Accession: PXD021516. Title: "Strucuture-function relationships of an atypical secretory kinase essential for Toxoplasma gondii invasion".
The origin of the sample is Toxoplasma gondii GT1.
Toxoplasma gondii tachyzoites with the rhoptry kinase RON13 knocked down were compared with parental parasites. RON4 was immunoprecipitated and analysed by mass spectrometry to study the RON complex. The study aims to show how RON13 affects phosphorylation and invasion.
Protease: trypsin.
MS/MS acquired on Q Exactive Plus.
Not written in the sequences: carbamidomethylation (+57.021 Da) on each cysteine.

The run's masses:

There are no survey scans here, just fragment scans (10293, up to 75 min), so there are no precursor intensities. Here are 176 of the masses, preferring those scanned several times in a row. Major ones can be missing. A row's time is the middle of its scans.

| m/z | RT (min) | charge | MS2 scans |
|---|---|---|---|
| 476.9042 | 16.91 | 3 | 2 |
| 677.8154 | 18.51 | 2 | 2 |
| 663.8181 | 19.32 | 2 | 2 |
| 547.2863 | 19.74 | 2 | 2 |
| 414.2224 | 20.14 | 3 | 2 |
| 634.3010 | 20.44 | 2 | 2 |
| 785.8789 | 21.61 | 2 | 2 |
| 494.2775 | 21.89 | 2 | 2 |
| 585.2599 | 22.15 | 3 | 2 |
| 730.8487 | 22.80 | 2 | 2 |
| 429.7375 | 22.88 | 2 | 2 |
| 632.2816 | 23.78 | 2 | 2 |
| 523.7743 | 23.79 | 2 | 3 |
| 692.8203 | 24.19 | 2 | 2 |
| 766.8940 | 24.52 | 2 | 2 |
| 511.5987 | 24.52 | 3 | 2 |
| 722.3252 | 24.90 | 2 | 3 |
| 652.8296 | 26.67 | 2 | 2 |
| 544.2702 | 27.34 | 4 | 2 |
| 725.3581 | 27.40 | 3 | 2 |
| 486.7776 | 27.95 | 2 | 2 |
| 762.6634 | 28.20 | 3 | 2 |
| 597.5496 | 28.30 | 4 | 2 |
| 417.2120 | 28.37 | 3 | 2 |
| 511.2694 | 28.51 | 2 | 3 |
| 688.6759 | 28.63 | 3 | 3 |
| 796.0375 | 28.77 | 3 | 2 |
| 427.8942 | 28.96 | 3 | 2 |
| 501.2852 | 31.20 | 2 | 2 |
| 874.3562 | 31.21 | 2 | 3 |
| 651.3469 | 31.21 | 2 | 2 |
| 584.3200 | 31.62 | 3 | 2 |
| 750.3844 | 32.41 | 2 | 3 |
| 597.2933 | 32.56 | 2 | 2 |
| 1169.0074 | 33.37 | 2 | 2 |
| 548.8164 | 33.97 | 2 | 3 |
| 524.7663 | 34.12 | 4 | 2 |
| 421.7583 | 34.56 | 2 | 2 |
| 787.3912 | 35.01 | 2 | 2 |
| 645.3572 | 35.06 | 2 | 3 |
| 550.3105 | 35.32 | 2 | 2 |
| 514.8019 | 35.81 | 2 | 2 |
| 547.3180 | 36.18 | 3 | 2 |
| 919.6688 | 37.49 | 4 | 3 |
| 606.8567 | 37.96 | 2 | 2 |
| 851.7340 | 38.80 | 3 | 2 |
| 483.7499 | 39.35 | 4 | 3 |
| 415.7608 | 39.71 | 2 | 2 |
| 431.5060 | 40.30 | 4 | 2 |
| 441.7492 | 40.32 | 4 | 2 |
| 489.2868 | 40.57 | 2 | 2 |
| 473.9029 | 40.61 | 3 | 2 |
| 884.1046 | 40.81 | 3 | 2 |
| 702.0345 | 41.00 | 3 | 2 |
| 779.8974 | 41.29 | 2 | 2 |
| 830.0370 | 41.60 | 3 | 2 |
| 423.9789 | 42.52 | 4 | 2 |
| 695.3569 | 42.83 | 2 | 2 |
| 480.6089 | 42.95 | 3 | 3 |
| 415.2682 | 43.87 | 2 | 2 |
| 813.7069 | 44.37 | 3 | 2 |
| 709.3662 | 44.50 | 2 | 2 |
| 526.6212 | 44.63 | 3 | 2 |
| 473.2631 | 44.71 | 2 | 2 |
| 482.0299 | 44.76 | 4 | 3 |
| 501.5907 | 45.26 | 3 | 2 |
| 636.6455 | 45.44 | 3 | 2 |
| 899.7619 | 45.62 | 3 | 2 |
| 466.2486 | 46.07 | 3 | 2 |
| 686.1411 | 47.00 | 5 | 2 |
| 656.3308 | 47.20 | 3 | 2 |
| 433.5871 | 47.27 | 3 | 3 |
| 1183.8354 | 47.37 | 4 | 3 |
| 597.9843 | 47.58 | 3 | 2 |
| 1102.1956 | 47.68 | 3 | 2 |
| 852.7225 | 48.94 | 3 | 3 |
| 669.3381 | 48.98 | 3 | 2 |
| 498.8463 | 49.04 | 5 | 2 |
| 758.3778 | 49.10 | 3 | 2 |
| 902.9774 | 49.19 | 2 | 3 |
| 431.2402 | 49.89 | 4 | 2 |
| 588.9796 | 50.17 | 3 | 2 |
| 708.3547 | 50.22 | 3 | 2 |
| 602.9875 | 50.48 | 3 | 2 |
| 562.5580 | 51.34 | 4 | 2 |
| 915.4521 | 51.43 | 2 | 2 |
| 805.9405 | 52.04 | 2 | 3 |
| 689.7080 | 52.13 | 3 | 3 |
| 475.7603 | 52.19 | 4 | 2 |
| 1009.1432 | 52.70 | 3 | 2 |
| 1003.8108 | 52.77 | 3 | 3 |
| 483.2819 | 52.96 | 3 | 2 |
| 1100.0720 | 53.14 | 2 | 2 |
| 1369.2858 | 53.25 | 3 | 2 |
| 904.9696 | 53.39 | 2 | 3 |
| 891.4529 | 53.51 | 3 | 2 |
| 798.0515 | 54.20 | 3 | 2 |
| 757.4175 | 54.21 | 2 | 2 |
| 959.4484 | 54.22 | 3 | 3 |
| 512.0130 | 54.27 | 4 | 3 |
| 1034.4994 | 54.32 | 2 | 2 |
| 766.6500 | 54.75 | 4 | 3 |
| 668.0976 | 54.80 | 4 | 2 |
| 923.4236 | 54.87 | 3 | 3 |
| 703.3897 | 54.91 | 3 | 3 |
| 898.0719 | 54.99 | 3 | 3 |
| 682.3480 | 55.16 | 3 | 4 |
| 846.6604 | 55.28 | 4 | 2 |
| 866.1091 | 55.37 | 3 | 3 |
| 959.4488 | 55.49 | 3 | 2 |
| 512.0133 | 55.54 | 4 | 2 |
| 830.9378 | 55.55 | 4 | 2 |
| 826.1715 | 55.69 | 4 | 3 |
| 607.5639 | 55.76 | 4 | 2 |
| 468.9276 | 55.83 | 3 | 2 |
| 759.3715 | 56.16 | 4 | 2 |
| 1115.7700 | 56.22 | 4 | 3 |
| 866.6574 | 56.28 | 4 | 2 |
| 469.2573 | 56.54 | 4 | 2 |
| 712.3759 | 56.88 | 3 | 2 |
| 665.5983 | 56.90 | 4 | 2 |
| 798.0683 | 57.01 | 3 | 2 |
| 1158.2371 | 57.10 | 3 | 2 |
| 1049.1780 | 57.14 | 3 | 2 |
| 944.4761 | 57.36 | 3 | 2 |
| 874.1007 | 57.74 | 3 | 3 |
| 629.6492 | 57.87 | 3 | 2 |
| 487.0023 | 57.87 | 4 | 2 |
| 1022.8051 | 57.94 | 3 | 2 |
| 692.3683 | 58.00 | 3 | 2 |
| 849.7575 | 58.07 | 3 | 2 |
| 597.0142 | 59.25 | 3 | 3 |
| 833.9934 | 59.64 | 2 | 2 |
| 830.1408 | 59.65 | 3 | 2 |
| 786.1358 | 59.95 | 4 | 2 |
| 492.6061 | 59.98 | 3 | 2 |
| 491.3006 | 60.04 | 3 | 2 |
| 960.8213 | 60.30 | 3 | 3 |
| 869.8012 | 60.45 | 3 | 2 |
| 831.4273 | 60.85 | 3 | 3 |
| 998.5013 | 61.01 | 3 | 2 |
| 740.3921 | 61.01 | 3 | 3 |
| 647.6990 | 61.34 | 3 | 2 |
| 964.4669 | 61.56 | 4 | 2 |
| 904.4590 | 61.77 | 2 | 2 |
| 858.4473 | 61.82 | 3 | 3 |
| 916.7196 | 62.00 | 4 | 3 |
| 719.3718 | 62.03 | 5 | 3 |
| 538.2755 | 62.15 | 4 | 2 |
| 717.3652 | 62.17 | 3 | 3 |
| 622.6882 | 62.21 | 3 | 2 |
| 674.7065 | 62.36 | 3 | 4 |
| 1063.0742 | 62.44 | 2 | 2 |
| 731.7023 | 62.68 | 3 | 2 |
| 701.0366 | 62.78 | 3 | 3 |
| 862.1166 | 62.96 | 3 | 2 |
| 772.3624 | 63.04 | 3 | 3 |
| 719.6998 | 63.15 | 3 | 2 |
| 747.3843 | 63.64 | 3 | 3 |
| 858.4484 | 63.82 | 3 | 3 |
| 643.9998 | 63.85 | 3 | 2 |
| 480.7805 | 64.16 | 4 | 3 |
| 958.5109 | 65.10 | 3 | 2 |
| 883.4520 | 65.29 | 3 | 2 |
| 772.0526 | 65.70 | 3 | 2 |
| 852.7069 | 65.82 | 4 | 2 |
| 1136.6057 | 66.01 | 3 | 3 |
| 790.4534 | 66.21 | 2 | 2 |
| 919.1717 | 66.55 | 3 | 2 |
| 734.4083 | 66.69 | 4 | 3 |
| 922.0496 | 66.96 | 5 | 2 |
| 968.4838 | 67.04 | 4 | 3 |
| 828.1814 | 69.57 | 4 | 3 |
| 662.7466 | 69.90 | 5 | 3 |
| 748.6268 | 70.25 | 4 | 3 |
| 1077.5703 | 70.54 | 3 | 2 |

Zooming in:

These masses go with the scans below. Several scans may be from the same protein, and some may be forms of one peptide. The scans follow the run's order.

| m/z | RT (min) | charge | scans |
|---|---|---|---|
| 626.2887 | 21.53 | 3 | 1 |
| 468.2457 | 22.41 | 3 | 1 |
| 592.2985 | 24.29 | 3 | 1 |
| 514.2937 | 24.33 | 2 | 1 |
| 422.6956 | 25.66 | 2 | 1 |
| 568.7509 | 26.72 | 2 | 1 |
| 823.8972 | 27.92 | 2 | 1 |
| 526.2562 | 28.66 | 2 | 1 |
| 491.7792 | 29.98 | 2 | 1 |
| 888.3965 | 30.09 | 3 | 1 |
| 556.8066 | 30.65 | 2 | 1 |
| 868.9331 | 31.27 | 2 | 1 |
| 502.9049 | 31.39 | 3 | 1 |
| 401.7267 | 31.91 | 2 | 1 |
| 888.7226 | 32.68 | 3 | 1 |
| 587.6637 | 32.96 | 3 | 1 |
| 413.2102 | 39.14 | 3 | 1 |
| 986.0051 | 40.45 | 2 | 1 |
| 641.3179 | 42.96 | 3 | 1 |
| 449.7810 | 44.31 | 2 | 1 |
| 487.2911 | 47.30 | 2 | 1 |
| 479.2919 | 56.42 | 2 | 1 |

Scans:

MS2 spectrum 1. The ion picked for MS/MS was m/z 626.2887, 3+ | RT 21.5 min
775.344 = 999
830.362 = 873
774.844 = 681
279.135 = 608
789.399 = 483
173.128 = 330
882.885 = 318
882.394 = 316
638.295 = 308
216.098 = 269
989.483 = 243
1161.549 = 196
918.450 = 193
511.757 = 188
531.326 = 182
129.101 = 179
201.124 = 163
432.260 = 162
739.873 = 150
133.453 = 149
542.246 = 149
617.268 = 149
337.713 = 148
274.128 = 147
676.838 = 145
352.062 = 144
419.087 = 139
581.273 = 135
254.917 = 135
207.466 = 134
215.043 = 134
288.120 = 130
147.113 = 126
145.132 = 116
Assigned peaks: 147.113 y1 | 432.260 y3 | 531.326 y4 | 789.399 y6 | 918.450 y7 | 989.483 y8 | 1161.549 y10 | 581.273 y10^2 | 638.295 y11^2 | 774.844 y14^2 | 882.394 y16^2 | 201.124 b2 | 129.101 y1-H2O | 830.362 y15-NH3^2 | 173.128 a2 | 216.098 int. SQ | 775.344 y14^2 M+1
Top hit: LSQGSENGDAEEEVREK
Estimated confidence: very strong
From: rRNA pseudouridine synthase (TGGT1_214210, A0A125YRK0)

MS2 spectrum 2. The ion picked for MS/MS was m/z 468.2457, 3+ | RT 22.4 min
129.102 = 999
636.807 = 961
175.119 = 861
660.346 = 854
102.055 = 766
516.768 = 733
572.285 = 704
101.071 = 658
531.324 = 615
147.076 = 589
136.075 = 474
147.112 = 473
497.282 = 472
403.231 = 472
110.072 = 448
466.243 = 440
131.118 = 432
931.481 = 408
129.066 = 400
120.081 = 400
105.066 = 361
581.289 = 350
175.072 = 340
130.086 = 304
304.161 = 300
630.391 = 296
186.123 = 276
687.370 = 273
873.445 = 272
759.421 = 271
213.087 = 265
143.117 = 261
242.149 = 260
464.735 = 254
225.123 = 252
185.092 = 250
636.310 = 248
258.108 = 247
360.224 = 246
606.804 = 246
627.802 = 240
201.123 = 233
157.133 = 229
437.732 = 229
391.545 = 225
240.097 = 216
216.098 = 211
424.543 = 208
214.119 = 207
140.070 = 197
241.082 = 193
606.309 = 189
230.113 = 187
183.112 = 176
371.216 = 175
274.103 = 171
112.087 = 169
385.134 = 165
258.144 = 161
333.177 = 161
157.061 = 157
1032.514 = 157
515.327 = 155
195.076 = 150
Assigned peaks: 175.119 y1 | 304.161 y2 | 403.231 y3 | 531.324 y4 | 630.391 y5 | 437.732 y7^2 | 931.481 y8 | 466.243 y8^2 | 516.768 y9^2 | 581.289 y10^2 | 242.149 b2 | 371.216 y6-H2O^2 | 572.285 y10-H2O^2 | 636.310 y11-H2O^2 | 636.807 y11-NH3^2 | 225.123 b2-NH3 | 274.103 int. TGD | 101.071 Imm-Q | 102.055 Imm-E | 112.087 Imm-R-NH3
Top hit: IQETGDEVKVER
Estimated confidence: very strong
From: Protein phosphatase 2C domain-containing protein (TGGT1_201520, A0A125YGU4)

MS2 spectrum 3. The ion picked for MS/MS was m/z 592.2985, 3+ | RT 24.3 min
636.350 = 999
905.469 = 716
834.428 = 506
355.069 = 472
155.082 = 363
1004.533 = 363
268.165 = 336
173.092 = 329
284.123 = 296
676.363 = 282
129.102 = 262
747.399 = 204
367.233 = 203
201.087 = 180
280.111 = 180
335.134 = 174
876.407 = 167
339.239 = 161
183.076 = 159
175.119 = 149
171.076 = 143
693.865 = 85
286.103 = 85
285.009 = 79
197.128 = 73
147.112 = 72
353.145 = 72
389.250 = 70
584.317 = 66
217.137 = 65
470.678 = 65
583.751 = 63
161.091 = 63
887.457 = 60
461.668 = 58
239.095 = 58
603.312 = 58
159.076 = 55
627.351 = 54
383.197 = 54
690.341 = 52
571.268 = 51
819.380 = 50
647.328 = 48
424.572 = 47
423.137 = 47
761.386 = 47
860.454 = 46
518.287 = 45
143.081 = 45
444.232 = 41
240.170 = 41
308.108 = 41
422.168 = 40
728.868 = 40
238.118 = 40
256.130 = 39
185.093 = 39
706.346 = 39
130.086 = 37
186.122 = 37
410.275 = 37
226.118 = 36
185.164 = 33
Assigned peaks: 147.112 y1 | 389.250 y4 | 518.287 y5 | 676.363 y7 | 747.399 y8 | 834.428 y9 | 905.469 y10 | 1004.533 y11 | 636.350 y14^2 | 693.865 y15^2 | 201.087 b2 | 129.102 y1-H2O | 130.086 y1-NH3 | 887.457 y10-H2O | 444.232 y10-H2O^2 | 627.351 y14-H2O^2 | 728.868 y16-NH3^2 | 183.076 b2-H2O | 284.123 b3-H2O | 173.092 a2 | 155.082 int. PG | 159.076 int. AS | 186.122 int. GK | 268.165 int. PGL | 367.233 int. PGLV
Top hit: EATSDPGLVASAGTEGGKK
Estimated confidence: very strong
From: rRNA pseudouridine synthase (TGGT1_214210, A0A125YRK0)

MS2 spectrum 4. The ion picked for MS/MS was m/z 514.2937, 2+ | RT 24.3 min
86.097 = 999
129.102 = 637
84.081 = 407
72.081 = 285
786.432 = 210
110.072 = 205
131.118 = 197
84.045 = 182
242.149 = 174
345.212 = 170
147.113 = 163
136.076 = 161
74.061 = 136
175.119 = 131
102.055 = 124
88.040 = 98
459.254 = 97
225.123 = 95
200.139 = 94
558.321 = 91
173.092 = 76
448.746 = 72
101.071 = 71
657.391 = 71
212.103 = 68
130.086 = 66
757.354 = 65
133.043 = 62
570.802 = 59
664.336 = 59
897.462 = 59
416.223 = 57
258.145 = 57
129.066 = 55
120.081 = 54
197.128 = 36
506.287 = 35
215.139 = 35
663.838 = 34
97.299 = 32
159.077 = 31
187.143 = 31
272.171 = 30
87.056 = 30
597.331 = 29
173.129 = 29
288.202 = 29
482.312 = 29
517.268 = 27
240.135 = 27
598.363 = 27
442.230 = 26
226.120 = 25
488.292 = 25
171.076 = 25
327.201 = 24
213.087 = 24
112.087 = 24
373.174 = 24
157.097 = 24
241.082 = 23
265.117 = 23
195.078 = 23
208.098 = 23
Assigned peaks: 147.113 y1 | 345.212 y3 | 459.254 y4 | 558.321 y5 | 657.391 y6 | 786.432 y7 | 242.149 b2 | 129.102 y1-H2O | 130.086 y1-NH3 | 327.201 y3-H2O | 442.230 y4-NH3 | 897.462 y8-NH3 | 448.746 y8-H2O^2 | 225.123 b2-NH3 | 212.103 int. NP | 72.081 Imm-V | 74.061 Imm-T | 84.045 Imm-E-H2O | 84.081 Imm-K-NH3 | 86.097 Imm-L/I | 87.056 Imm-N | 101.071 Imm-Q | 102.055 Imm-E
Top hit: LQEVVNPTK
Estimated confidence: very strong
From: Transmembrane protein (TGGT1_288840, S7W4Q1)

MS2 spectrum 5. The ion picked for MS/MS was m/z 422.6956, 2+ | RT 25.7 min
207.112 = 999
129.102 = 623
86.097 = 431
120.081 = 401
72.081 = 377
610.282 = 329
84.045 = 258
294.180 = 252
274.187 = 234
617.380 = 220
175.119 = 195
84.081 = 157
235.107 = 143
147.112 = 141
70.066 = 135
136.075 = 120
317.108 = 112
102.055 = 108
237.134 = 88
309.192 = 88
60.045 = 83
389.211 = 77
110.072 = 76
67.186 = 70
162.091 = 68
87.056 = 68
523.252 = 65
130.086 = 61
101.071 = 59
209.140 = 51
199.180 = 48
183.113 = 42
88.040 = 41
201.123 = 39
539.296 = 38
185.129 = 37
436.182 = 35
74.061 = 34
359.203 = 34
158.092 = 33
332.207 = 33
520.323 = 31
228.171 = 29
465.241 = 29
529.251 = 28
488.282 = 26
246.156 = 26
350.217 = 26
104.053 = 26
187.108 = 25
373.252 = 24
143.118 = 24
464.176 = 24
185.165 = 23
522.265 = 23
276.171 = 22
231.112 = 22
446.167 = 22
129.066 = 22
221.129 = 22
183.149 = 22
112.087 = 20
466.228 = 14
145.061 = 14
Assigned peaks: 147.112 y1 | 294.180 y2 | 466.228 y4 | 523.252 y5 | 610.282 y6 | 235.107 b2 | 436.182 b5 | 129.102 y1-H2O | 130.086 y1-NH3 | 276.171 y2-H2O | 60.045 a1 | 207.112 a2 | 317.108 int. SGGD | 84.081 Imm-K-NH3 | 88.040 Imm-D | 120.081 Imm-F
Top hit: SFSGGDFK
Estimated confidence: very strong
From: Eukaryotic translation initiation factor 2 subunit 1 (TGGT1_313230, A0A125YGI2)
Likely co-fragmented peptide: HVIDGQEVDVR (3+, m/z 422.89): 175.119 y1 | 237.134 b2 | 274.187 y2 | 350.217 b3 | 389.211 y3 | 465.241 b4 | 488.282 y4 | 522.265 b5

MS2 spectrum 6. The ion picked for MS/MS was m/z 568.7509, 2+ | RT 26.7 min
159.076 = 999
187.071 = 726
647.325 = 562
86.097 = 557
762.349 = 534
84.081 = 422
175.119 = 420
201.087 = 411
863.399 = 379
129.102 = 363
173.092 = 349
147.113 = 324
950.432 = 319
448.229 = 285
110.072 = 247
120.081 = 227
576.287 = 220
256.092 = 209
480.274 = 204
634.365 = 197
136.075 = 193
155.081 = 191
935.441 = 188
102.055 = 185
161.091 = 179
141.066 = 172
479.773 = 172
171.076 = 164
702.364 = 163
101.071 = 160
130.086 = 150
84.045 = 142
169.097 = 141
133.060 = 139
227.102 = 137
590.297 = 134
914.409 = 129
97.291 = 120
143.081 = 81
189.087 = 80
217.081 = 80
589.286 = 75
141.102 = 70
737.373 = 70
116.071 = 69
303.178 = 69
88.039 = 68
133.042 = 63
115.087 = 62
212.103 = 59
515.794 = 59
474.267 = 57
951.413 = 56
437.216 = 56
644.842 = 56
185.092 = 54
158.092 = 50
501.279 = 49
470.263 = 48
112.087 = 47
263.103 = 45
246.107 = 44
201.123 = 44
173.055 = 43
Assigned peaks: 175.119 y1 | 448.229 y3 | 576.287 y4 | 647.325 y5 | 762.349 y6 | 863.399 y7 | 950.432 y8 | 187.071 b2 | 158.092 y1-NH3 | 256.092 b3-H2O | 88.039 a1 | 159.076 a2 | 246.107 a3 | 84.045 Imm-Q-NH3 | 101.071 Imm-Q | 112.087 Imm-R-NH3
Top hit: DASTDAQSWR
Estimated confidence: very strong
From: Uncharacterized protein (TGGT1_227920, S7UXR2)

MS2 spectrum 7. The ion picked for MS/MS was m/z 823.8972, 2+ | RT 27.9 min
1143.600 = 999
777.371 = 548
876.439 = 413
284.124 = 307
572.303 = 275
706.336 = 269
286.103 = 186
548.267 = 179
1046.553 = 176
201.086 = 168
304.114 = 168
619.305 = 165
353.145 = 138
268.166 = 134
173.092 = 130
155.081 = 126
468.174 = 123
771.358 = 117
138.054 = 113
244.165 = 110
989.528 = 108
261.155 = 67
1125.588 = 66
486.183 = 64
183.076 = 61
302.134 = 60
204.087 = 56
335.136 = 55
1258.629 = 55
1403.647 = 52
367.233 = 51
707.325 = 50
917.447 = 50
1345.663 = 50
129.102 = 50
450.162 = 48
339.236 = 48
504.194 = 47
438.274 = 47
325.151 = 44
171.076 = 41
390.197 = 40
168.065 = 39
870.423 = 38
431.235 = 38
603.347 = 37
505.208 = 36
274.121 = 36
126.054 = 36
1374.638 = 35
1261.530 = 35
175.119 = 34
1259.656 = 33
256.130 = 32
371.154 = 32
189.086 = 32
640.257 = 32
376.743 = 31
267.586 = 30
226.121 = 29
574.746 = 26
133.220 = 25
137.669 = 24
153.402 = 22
Against scan 3, this peptide measures about 128.09 Da lighter. Shared peaks include that scan's b2. Moved by the same mass: scan 3's y4 to 261.155 (y3 here), y5 to 390.197 (y4 here), y7 to 548.267 (y6 here), y8 to 619.305 (y7 here), y9 to 706.336 (y8 here).
Assigned peaks: 261.155 y3 | 390.197 y4 | 548.267 y6 | 619.305 y7 | 706.336 y8 | 777.371 y9 | 876.439 y10 | 989.528 y11 | 1046.553 y12 | 1143.600 y13 | 572.303 y13^2 | 1258.629 y14 | 1345.663 y15 | 201.086 b2 | 302.134 b3 | 504.194 b5 | 771.358 b8 | 870.423 b9 | 129.102 y1-H2O | 1125.588 y13-H2O | 183.076 b2-H2O | 284.124 b3-H2O | 371.154 b4-H2O | 486.183 b5-H2O | 640.257 b7-H2O | 173.092 a2 | 155.081 int. PG | 171.076 int. TS-H2O | 189.086 int. TS | 268.166 int. PGL | 286.103 int. TSD-H2O | 304.114 int. TSD | 367.233 int. PGLV | 438.274 int. PGLVA
Top hit: EATSDPGLVASAGTEGGK
Estimated confidence: very strong
From: rRNA pseudouridine synthase (TGGT1_214210, A0A125YRK0)

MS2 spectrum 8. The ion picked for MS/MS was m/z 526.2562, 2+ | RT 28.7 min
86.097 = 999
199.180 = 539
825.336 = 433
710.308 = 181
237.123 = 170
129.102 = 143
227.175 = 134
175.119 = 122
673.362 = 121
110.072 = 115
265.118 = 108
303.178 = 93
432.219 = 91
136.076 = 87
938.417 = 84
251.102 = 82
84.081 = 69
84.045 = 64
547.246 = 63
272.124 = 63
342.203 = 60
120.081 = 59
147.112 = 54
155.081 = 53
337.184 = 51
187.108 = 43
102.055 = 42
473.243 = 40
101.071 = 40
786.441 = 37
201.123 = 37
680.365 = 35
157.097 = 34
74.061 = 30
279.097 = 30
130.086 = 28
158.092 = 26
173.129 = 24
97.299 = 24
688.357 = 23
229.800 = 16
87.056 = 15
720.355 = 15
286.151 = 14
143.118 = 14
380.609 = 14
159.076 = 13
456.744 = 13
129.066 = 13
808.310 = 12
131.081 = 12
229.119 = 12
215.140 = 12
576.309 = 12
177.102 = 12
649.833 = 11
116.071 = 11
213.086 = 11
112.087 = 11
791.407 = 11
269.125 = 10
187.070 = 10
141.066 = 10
Assigned peaks: 175.119 y1 | 303.178 y2 | 432.219 y3 | 547.246 y4 | 710.308 y5 | 825.336 y6 | 938.417 y7 | 227.175 b2 | 342.203 b3 | 158.092 y1-NH3 | 286.151 y2-NH3 | 265.118 y4-H2O^2 | 808.310 y6-NH3 | 199.180 a2 | 201.123 int. LD-CO | 229.119 int. LD | 251.102 int. DY-CO | 279.097 int. DY | 84.045 Imm-E-H2O | 86.097 Imm-L/I | 101.071 Imm-Q | 102.055 Imm-E | 112.087 Imm-R-NH3 | 136.076 Imm-Y
Top hit: LLDYDEQR
Estimated confidence: very strong
From: rRNA pseudouridine synthase (TGGT1_214210, A0A125YRK0)

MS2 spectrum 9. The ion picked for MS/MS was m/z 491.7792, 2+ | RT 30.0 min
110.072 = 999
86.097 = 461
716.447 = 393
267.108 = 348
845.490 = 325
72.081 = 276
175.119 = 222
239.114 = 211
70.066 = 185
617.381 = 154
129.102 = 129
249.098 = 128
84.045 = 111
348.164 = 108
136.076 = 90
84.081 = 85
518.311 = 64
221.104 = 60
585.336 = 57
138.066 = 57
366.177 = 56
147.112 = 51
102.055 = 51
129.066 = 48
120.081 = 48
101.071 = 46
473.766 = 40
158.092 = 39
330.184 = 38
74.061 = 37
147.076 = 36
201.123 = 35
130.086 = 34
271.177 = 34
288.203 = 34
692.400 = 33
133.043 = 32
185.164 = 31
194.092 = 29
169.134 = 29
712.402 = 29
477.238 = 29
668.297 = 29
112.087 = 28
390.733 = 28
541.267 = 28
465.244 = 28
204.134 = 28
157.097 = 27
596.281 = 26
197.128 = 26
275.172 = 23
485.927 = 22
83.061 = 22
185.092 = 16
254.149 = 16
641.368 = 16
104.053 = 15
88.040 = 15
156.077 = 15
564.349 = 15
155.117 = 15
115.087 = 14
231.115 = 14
Assigned peaks: 175.119 y1 | 288.203 y2 | 518.311 y4 | 617.381 y5 | 716.447 y6 | 845.490 y7 | 267.108 b2 | 366.177 b3 | 465.244 b4 | 596.281 b5 | 158.092 y1-NH3 | 271.177 y2-NH3 | 249.098 b2-H2O | 348.164 b3-H2O | 239.114 a2 | 231.115 int. VM | 330.184 int. VVM | 72.081 Imm-V | 84.045 Imm-E-H2O | 86.097 Imm-L/I | 102.055 Imm-E | 104.053 Imm-M | 110.072 Imm-H | 112.087 Imm-R-NH3
Top hit: HEVVMVLR
Estimated confidence: very strong
From: Eukaryotic translation initiation factor 2 subunit 1 (TGGT1_313230, A0A125YGI2)

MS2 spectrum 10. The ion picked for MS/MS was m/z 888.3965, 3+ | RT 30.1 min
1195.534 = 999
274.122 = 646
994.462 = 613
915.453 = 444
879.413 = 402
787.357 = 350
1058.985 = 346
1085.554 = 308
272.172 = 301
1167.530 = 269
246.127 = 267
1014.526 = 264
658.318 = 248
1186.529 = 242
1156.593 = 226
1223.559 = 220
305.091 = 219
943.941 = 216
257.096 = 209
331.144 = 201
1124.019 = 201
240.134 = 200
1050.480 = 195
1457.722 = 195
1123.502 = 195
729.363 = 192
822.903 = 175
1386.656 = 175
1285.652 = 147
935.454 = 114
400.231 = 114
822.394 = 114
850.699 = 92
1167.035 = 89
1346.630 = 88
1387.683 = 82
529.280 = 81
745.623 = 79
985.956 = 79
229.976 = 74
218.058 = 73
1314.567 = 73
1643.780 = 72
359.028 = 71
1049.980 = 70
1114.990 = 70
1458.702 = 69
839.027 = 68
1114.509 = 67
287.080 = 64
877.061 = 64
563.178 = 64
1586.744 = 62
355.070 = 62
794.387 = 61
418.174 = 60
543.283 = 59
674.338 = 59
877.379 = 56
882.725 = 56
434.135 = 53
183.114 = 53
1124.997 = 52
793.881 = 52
Assigned peaks: 272.172 y2 | 400.231 y3 | 529.280 y4 | 658.318 y5 | 787.357 y6 | 915.453 y7 | 1014.526 y8 | 1085.554 y9 | 543.283 y9^2 | 1156.593 y10 | 1285.652 y11 | 1457.722 y13 | 729.363 y13^2 | 1586.744 y14 | 793.881 y14^2 | 1643.780 y15 | 822.394 y15^2 | 879.413 y16^2 | 943.941 y17^2 | 994.462 y18^2 | 1058.985 y19^2 | 1123.502 y20^2 | 1167.035 y21^2 | 1195.534 y22^2 | 850.699 y23^3 | 274.122 b2 | 331.144 b3 | 418.174 b4 | 985.956 y18-NH3^2 | 1049.980 y19-H2O^2 | 1050.480 y19-NH3^2 | 1114.509 y20-H2O^2 | 1114.990 y20-NH3^2 | 1186.529 y22-H2O^2 | 246.127 a2 | 882.725 parent-NH3^3 | 218.058 int. CG | 287.080 int. CGS-H2O | 305.091 int. CGS | 434.135 int. CGSE | 794.387 y14^2 M+1
Top hit: LCGSEETENGEATEAAVKEEEQPR
Estimated confidence: very strong
From: rRNA pseudouridine synthase (TGGT1_214210, A0A125YRK0)

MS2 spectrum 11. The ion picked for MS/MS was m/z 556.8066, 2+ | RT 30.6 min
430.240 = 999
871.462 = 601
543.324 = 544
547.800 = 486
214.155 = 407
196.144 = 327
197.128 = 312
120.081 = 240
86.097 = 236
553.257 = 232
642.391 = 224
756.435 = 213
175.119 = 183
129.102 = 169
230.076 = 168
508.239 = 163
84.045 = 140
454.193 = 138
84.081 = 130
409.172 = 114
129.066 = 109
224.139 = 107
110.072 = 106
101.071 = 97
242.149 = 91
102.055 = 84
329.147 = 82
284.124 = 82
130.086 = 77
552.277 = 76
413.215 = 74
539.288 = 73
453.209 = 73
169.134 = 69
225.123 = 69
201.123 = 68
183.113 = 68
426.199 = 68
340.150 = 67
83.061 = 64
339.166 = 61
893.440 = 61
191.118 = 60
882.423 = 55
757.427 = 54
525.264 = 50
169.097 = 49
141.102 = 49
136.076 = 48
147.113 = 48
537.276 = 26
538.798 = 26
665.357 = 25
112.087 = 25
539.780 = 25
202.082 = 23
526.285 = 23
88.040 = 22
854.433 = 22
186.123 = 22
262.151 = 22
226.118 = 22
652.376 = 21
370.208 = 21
Assigned peaks: 175.119 y1 | 262.151 y2 | 430.240 y4 | 543.324 y5 | 642.391 y6 | 756.435 y7 | 871.462 y8 | 242.149 b2 | 413.215 y4-NH3 | 370.208 y7-NH3^2 | 854.433 y8-NH3 | 224.139 b2-H2O | 225.123 b2-NH3 | 339.166 b3-H2O | 340.150 b3-NH3 | 453.209 b4-H2O | 454.193 b4-NH3 | 552.277 b5-H2O | 553.257 b5-NH3 | 665.357 b6-H2O | 101.071 a1 | 214.155 a2 | 547.800 parent-H2O^2 | 141.102 int. PA-CO | 169.097 int. PA | 202.082 int. DN-CO | 230.076 int. DN | 329.147 int. DNV | 84.045 Imm-Q-NH3 | 86.097 Imm-L/I | 88.040 Imm-D | 112.087 Imm-R-NH3
Top hit: QIDNVLPASR
Estimated confidence: very strong
From: Pre-mRNA-processing factor 19 (TGGT1_320210, A0A125YIX6)

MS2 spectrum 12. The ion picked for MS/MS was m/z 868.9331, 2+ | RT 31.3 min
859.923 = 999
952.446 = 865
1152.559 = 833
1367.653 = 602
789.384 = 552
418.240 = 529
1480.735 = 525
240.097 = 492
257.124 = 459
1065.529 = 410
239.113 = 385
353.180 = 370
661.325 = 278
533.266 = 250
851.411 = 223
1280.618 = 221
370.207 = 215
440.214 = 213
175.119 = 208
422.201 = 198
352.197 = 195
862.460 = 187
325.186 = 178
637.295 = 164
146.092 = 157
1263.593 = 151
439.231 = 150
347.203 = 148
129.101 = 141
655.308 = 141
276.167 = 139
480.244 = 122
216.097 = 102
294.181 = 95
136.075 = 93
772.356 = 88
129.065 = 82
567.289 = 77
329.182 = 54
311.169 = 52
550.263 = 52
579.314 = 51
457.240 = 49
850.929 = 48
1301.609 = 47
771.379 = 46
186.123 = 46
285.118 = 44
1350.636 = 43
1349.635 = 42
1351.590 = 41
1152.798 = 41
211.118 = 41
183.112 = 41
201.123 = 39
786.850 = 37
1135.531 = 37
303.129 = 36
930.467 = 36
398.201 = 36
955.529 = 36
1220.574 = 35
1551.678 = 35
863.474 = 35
Assigned peaks: 175.119 y1 | 276.167 y2 | 347.203 y3 | 418.240 y4 | 533.266 y5 | 661.325 y6 | 789.384 y7 | 952.446 y8 | 1065.529 y9 | 1152.559 y10 | 1280.618 y11 | 1367.653 y12 | 1480.735 y13 | 257.124 b2 | 370.207 b3 | 457.240 b4 | 771.379 y7-H2O | 772.356 y7-NH3 | 1135.531 y10-NH3 | 1263.593 y11-NH3 | 1349.635 y12-H2O | 1350.636 y12-NH3 | 239.113 b2-H2O | 240.097 b2-NH3 | 352.197 b3-H2O | 353.180 b3-NH3 | 439.231 b4-H2O | 440.214 b4-NH3 | 567.289 b5-H2O | 655.308 b6-NH3 | 930.467 b8-H2O | 1301.609 b11-H2O | 859.923 parent-H2O^2 | 183.112 int. LS-H2O | 201.123 int. LS | 216.097 int. SQ | 285.118 int. SQS-H2O | 303.129 int. SQS | 311.169 int. QLS-H2O | 329.182 int. QLS | 136.075 Imm-Y
Top hit: QQLSQSLYQQDAATR
Estimated confidence: very strong
From: Pre-mRNA-processing factor 19 (TGGT1_320210, A0A125YIX6)

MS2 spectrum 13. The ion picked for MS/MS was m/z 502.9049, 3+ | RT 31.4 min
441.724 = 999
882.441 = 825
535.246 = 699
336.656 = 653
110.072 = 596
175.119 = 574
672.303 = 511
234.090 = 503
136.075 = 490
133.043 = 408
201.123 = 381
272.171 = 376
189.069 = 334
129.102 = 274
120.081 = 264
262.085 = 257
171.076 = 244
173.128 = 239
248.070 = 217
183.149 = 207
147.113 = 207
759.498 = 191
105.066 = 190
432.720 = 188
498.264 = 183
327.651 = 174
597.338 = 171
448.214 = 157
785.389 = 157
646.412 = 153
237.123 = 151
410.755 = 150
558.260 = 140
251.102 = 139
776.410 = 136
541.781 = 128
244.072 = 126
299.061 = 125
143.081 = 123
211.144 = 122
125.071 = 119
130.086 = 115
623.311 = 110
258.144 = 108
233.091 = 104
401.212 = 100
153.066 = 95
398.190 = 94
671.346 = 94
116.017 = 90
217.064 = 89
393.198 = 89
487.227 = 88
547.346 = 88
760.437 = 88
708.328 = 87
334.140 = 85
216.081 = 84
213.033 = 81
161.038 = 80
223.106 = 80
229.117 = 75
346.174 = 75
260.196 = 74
Assigned peaks: 175.119 y1 | 448.214 y4 | 535.246 y5 | 672.303 y6 | 336.656 y6^2 | 785.389 y7 | 393.198 y7^2 | 882.441 y8 | 441.724 y8^2 | 498.264 y9^2 | 541.781 y10^2 | 623.311 y11^2 | 262.085 b2 | 327.651 y6-H2O^2 | 432.720 y8-H2O^2 | 244.072 b2-H2O | 133.043 a1 | 234.090 a2 | 173.128 int. SL-CO | 183.149 int. LP-CO | 201.123 int. SL | 211.144 int. LP | 223.106 int. YS-CO | 233.091 int. YS-H2O | 251.102 int. YS | 110.072 Imm-H | 136.075 Imm-Y
Top hit: CTYSLPLHSSADR
Estimated confidence: very strong
From: Pre-mRNA-processing factor 19 (TGGT1_320210, A0A125YIX6)

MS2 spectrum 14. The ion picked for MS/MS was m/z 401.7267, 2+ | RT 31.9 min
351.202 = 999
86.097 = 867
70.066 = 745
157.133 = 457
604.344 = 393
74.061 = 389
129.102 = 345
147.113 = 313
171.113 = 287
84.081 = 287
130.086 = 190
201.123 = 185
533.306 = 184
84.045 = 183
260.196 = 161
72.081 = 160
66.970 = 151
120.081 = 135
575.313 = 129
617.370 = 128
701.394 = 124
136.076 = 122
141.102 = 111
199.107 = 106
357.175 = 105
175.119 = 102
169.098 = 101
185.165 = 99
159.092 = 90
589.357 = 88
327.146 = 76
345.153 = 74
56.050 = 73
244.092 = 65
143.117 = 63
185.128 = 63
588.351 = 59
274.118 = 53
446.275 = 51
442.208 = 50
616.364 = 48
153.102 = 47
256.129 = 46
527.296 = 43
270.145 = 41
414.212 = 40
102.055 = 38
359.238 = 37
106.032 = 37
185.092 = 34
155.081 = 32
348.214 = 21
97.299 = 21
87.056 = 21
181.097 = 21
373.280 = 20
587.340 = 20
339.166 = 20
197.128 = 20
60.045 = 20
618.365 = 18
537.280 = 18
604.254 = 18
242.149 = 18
Assigned peaks: 147.113 y1 | 260.196 y2 | 446.275 y3 | 533.306 y4 | 604.344 y5 | 701.394 y6 | 351.202 y6^2 | 199.107 b2 | 270.145 b3 | 357.175 b4 | 129.102 y1-H2O | 130.086 y1-NH3 | 181.097 b2-H2O | 339.166 b4-H2O | 74.061 a1 | 171.113 a2 | 242.149 a3 | 141.102 int. PA-CO | 169.098 int. PA | 256.129 int. PAS | 274.118 int. SW | 327.146 int. ASW-H2O | 345.153 int. ASW | 442.208 int. PASW | 60.045 Imm-S | 70.066 Imm-P | 84.081 Imm-K-NH3 | 86.097 Imm-L/I | 159.092 Imm-W
Top hit: TPASWLK
Estimated confidence: very strong
From: rRNA pseudouridine synthase (TGGT1_214210, A0A125YRK0)

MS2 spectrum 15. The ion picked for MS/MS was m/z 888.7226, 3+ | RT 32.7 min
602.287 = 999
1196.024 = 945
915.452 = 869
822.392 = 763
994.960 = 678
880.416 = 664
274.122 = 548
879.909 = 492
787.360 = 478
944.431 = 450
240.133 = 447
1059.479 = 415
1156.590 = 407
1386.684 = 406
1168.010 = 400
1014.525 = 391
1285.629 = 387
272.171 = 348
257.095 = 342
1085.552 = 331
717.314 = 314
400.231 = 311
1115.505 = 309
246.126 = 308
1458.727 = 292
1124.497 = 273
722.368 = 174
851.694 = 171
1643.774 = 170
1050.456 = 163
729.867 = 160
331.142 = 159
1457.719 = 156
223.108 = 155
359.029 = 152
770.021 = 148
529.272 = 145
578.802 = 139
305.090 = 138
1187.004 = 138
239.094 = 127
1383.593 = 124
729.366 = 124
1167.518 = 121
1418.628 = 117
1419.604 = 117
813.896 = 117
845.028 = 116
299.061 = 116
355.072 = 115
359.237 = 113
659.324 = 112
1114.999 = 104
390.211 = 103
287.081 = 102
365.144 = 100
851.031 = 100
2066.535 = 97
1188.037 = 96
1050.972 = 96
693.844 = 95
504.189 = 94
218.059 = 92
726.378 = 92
Relative to scan 10, this peptide measures about 0.98 Da heavier. Recurring here: that scan's y8, y9, y10, y11, y13, y13^2, y15 and y15^2. Moved by the same mass, divided by the ion's charge: that scan's y16^2 to 879.909, y17^2 to 944.431, y18^2 to 994.960, y19^2 to 1059.479, y21^2 to 1167.518.
Assigned peaks: 272.171 y2 | 400.231 y3 | 529.272 y4 | 787.360 y6 | 915.452 y7 | 1014.525 y8 | 1085.552 y9 | 1156.590 y10 | 578.802 y10^2 | 1285.629 y11 | 1386.684 y12 | 693.844 y12^2 | 1457.719 y13 | 729.366 y13^2 | 1643.774 y15 | 822.392 y15^2 | 879.909 y16^2 | 944.431 y17^2 | 994.960 y18^2 | 1059.479 y19^2 | 1167.518 y21^2 | 1196.024 y22^2 | 851.031 y23^3 | 274.122 b2 | 331.142 b3 | 813.896 y15-NH3^2 | 1050.456 y19-H2O^2 | 1050.972 y19-NH3^2 | 1114.999 y20-H2O^2 | 1187.004 y22-H2O^2 | 246.126 a2 | 218.059 int. CG | 287.081 int. CGS-H2O | 305.090 int. CGS | 729.867 y13^2 M+1 | 880.416 y16^2 M+1
Top hit: LCGSEETEN(deam)GEATEAAVKEEEQPR
Estimated confidence: very strong
From: rRNA pseudouridine synthase (TGGT1_214210, A0A125YRK0)

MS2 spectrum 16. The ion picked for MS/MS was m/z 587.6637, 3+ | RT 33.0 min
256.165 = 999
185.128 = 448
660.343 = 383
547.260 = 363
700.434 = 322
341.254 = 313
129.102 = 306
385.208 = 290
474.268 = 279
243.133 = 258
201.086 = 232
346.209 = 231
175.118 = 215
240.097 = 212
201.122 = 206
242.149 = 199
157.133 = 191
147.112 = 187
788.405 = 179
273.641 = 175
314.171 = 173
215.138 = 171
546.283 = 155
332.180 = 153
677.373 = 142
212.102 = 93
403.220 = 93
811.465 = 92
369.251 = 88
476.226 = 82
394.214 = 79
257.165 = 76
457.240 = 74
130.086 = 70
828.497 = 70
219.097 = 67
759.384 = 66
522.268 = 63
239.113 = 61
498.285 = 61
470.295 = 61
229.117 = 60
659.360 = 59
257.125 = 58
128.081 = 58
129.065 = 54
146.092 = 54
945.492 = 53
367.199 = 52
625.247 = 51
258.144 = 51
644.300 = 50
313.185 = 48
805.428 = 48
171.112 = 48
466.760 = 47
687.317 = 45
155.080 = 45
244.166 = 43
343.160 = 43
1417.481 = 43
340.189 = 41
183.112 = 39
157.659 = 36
Assigned peaks: 147.112 y1 | 346.209 y3 | 474.268 y4 | 700.434 y6 | 828.497 y7 | 257.125 b2 | 677.373 b6 | 805.428 b7 | 403.220 b7^2 | 129.102 y1-H2O | 130.086 y1-NH3 | 258.144 y2-NH3 | 457.240 y4-NH3 | 811.465 y7-NH3 | 239.113 b2-H2O | 240.097 b2-NH3 | 476.226 b4-NH3 | 546.283 b5-H2O | 547.260 b5-NH3 | 273.641 b5-H2O^2 | 659.360 b6-H2O | 660.343 b6-NH3 | 788.405 b7-NH3 | 394.214 b7-H2O^2 | 522.268 b9-H2O^2 | 313.185 int. ALQ
Top hit: QQVHALQQQLLQAQK
Estimated confidence: very strong
From: Pre-mRNA-processing factor 19 (TGGT1_320210, A0A125YIX6)

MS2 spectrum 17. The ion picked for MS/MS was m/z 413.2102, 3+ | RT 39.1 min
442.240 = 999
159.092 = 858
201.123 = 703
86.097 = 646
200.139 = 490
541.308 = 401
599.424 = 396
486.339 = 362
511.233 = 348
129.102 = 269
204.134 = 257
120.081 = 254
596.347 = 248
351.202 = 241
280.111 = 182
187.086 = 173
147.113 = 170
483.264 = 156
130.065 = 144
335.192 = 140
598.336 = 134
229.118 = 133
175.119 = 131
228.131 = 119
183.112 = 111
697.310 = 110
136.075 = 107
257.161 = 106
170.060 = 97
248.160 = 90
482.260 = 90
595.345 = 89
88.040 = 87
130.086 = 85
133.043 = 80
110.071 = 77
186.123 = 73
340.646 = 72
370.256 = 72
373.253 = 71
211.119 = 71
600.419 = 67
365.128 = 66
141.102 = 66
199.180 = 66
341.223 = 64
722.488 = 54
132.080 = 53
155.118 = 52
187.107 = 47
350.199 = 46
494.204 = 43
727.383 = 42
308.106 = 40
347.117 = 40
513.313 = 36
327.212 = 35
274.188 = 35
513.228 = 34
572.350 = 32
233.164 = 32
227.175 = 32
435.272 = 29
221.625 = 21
Assigned peaks: 147.113 y1 | 204.134 y2 | 351.202 y3 | 511.233 y4 | 697.310 y5 | 327.212 b3 | 442.240 b4 | 221.625 b4^2 | 541.308 b5 | 727.383 b6 | 129.102 y1-H2O | 130.086 y1-NH3 | 186.123 y2-H2O | 187.107 y2-NH3 | 494.204 y4-NH3 | 340.646 y5-NH3^2 | 211.119 b2-NH3 | 513.313 a5 | 365.128 int. CFG | 88.040 Imm-D | 120.081 Imm-F | 133.043 Imm-C(cam) | 159.092 Imm-W
Top hit: ARVDVWCFGK
Estimated confidence: very strong
From: Eukaryotic translation initiation factor 2 subunit 1 (TGGT1_313230, A0A125YGI2)

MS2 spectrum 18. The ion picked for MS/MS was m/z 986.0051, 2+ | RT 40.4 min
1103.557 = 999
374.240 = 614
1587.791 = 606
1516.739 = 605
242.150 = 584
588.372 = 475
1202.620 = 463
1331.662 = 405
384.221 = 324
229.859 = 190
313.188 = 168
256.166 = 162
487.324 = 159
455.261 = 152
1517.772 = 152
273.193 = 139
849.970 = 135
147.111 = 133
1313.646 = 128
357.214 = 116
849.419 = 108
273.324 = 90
Assigned peaks: 147.111 y1 | 374.240 y3 | 487.324 y4 | 588.372 y5 | 1103.557 y10 | 1202.620 y11 | 1331.662 y12 | 1516.739 y14 | 1587.791 y15 | 256.166 b3 | 384.221 b4 | 455.261 b5 | 357.214 y3-NH3 | 1313.646 y12-H2O | 849.419 y16-H2O^2 | 242.150 int. LQ | 313.188 int. ALQ
Top hit: AALQAGQEVGDDEVTINIK
Estimated confidence: very strong
From: Eukaryotic translation initiation factor 2 subunit 1 (TGGT1_313230, A0A125YGI2)

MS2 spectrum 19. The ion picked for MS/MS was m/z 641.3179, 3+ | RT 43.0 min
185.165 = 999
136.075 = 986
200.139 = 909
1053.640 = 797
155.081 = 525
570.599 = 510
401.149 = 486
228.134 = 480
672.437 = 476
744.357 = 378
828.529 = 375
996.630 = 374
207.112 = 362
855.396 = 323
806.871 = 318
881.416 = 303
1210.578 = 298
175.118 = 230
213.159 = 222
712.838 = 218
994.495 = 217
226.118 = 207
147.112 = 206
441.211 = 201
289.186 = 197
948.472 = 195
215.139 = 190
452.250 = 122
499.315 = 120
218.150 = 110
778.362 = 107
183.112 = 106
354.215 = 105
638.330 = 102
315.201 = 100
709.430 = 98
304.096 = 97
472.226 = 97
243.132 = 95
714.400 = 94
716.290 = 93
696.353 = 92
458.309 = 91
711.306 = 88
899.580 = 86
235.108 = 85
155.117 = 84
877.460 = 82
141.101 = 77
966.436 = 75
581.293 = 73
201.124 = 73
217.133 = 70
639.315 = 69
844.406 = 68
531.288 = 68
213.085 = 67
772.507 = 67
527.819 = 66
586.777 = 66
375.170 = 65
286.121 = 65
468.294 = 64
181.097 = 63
Assigned peaks: 147.112 y1 | 218.150 y2 | 289.186 y3 | 452.250 y4 | 581.293 y5 | 744.357 y6 | 881.416 y7 | 441.211 y7^2 | 994.495 y8 | 1210.578 y10 | 712.838 y12^2 | 778.362 y13^2 | 806.871 y14^2 | 855.396 y15^2 | 570.599 y15^3 | 213.159 b2 | 200.139 y2-H2O | 201.124 y2-NH3 | 185.165 a2 | 286.121 int. PGM | 304.096 int. GMD | 401.149 int. PGMD | 136.075 Imm-Y
Top hit: VIPGMDVSELHYEYAAK
Estimated confidence: very strong
From: Proteasome subunit beta (TGGT1_218920, A0A125YL45)
Likely co-fragmented peptide: NIGPAGVTIVIAR (2+, m/z 640.89): 175.118 y1 | 228.134 b2 | 458.309 y4 | 672.437 y6 | 828.529 y8 | 1053.640 y11

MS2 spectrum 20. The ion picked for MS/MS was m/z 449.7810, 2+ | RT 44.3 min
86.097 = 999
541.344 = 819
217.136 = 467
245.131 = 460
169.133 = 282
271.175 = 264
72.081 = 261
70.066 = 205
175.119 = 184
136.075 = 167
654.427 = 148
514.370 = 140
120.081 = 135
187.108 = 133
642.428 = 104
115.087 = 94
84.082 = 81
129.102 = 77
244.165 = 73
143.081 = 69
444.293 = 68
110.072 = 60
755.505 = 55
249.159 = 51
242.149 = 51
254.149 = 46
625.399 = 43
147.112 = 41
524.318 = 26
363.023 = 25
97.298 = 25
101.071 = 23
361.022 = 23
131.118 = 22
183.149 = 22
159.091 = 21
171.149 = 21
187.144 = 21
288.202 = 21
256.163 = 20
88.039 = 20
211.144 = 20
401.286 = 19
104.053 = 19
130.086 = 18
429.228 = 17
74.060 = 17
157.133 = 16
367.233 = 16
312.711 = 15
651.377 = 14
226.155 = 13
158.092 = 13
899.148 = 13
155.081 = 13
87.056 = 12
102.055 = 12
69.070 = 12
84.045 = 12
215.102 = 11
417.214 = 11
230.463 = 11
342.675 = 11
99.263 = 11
Assigned peaks: 175.119 y1 | 288.202 y2 | 444.293 y4 | 541.344 y5 | 271.175 y5^2 | 654.427 y6 | 245.131 b2 | 158.092 y1-NH3 | 524.318 y5-NH3 | 217.136 a2 | 155.081 int. PG | 183.149 int. IP-CO | 211.144 int. IP | 254.149 int. PGV | 367.233 int. IPGV | 70.066 Imm-P | 72.081 Imm-V | 86.097 Imm-L/I | 104.053 Imm-M
Top hit: LMIPGVLR
Estimated confidence: very strong
From: rRNA pseudouridine synthase (TGGT1_214210, A0A125YRK0)

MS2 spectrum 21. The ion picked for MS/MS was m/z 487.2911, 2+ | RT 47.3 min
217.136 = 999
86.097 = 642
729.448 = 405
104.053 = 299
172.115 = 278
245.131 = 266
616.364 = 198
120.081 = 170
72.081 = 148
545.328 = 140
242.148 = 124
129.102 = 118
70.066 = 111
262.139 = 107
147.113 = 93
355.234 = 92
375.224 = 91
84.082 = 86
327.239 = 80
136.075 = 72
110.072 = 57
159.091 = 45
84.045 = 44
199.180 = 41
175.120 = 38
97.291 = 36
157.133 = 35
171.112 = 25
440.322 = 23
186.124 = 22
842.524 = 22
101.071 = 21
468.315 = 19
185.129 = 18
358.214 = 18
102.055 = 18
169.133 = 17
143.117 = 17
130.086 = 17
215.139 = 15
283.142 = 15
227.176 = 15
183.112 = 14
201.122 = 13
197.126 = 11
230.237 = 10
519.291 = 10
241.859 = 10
Assigned peaks: 147.113 y1 | 262.139 y2 | 375.224 y3 | 545.328 y5 | 616.364 y6 | 729.448 y7 | 842.524 y8 | 245.131 b2 | 358.214 b3 | 129.102 y1-H2O | 130.086 y1-NH3 | 217.136 a2 | 143.117 int. GL-CO | 157.133 int. LA-CO | 171.112 int. GL | 185.129 int. LA | 199.180 int. IL-CO | 227.176 int. IL | 242.148 int. LAG | 355.234 int. ILAG | 84.082 Imm-K-NH3 | 86.097 Imm-L/I | 104.053 Imm-M
Top hit: MILAGLLDK
Estimated confidence: very strong
From: rRNA pseudouridine synthase (TGGT1_214210, A0A125YRK0)

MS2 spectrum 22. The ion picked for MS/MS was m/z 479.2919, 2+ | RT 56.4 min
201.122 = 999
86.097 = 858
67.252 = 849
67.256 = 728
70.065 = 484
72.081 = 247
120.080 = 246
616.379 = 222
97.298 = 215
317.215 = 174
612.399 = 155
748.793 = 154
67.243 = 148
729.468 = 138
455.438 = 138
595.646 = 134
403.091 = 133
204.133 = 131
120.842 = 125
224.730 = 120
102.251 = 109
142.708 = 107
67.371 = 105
Assigned peaks: 204.133 y2 | 317.215 y3 | 616.379 y5 | 729.468 y6 | 201.122 a2 | 86.097 Imm-L/I
Top hit: DLLLWLGK
Estimated confidence: very strong
From: Transmembrane protein (TGGT1_288840, S7W4Q1)

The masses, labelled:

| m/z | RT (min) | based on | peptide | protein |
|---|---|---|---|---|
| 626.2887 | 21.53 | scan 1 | LSQGSENGDAEEEVREK | rRNA pseudouridine synthase (A0A125YRK0) |
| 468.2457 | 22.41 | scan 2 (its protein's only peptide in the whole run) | IQETGDEVKVER | Protein phosphatase 2C domain-containing protein (A0A125YGU4) (rests on one peptide) |
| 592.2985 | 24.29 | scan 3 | EATSDPGLVASAGTEGGKK | rRNA pseudouridine synthase (A0A125YRK0) |
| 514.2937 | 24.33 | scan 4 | LQEVVNPTK | Transmembrane protein (S7W4Q1) |
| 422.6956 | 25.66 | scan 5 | SFSGGDFK | Eukaryotic translation initiation factor 2 subunit 1 (A0A125YGI2) |
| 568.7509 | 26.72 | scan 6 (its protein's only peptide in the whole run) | DASTDAQSWR | Uncharacterized protein (S7UXR2) (rests on one peptide) |
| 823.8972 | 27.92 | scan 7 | EATSDPGLVASAGTEGGK | rRNA pseudouridine synthase (A0A125YRK0) |
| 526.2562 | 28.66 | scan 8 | LLDYDEQR | rRNA pseudouridine synthase (A0A125YRK0) |
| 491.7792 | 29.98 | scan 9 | HEVVMVLR | Eukaryotic translation initiation factor 2 subunit 1 (A0A125YGI2) |
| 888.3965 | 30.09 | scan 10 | LCGSEETENGEATEAAVKEEEQPR | rRNA pseudouridine synthase (A0A125YRK0) |
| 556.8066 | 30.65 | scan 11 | QIDNVLPASR | Pre-mRNA-processing factor 19 (A0A125YIX6) |
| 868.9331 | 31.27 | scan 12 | QQLSQSLYQQDAATR | Pre-mRNA-processing factor 19 (A0A125YIX6) |
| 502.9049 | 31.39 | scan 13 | CTYSLPLHSSADR | Pre-mRNA-processing factor 19 (A0A125YIX6) |
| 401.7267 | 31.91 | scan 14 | TPASWLK | rRNA pseudouridine synthase (A0A125YRK0) |
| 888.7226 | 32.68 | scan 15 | LCGSEETEN(deam)GEATEAAVKEEEQPR | rRNA pseudouridine synthase (A0A125YRK0) |
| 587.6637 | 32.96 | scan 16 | QQVHALQQQLLQAQK | Pre-mRNA-processing factor 19 (A0A125YIX6) |
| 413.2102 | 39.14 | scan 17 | ARVDVWCFGK | Eukaryotic translation initiation factor 2 subunit 1 (A0A125YGI2) |
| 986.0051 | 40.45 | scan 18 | AALQAGQEVGDDEVTINIK | Eukaryotic translation initiation factor 2 subunit 1 (A0A125YGI2) |
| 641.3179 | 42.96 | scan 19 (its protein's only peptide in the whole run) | VIPGMDVSELHYEYAAK | Proteasome subunit beta (A0A125YL45) (rests on one peptide) |
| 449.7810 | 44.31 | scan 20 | LMIPGVLR | rRNA pseudouridine synthase (A0A125YRK0) |
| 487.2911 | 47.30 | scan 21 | MILAGLLDK | rRNA pseudouridine synthase (A0A125YRK0) |
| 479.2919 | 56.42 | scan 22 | DLLLWLGK | Transmembrane protein (S7W4Q1) |

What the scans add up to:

- Scans 1, 3, 7, 8, 10, 14, 15, 20 and 21: 8 peptides of rRNA pseudouridine synthase (TGGT1_214210, A0A125YRK0). These scans cover residues 3-21, 196-203, 307-314, 384-392, 400-406, 414-437 and 477-493 of its 505 residues.
- Scans 4 and 22: 2 peptides of Transmembrane protein (TGGT1_288840, S7W4Q1). These scans cover residues 455-462 and 465-473 of its 648 residues.
- Scans 5, 9, 17 and 18: 4 peptides of Eukaryotic translation initiation factor 2 subunit 1 (TGGT1_313230, A0A125YGI2). These scans cover residues 87-94, 205-214, 222-240 and 276-283 of its 347 residues.
- Scans 11, 12, 13 and 16: 4 peptides of Pre-mRNA-processing factor 19 (TGGT1_320210, A0A125YIX6). These scans cover residues 102-116, 130-144, 184-193 and 199-211 of its 515 residues.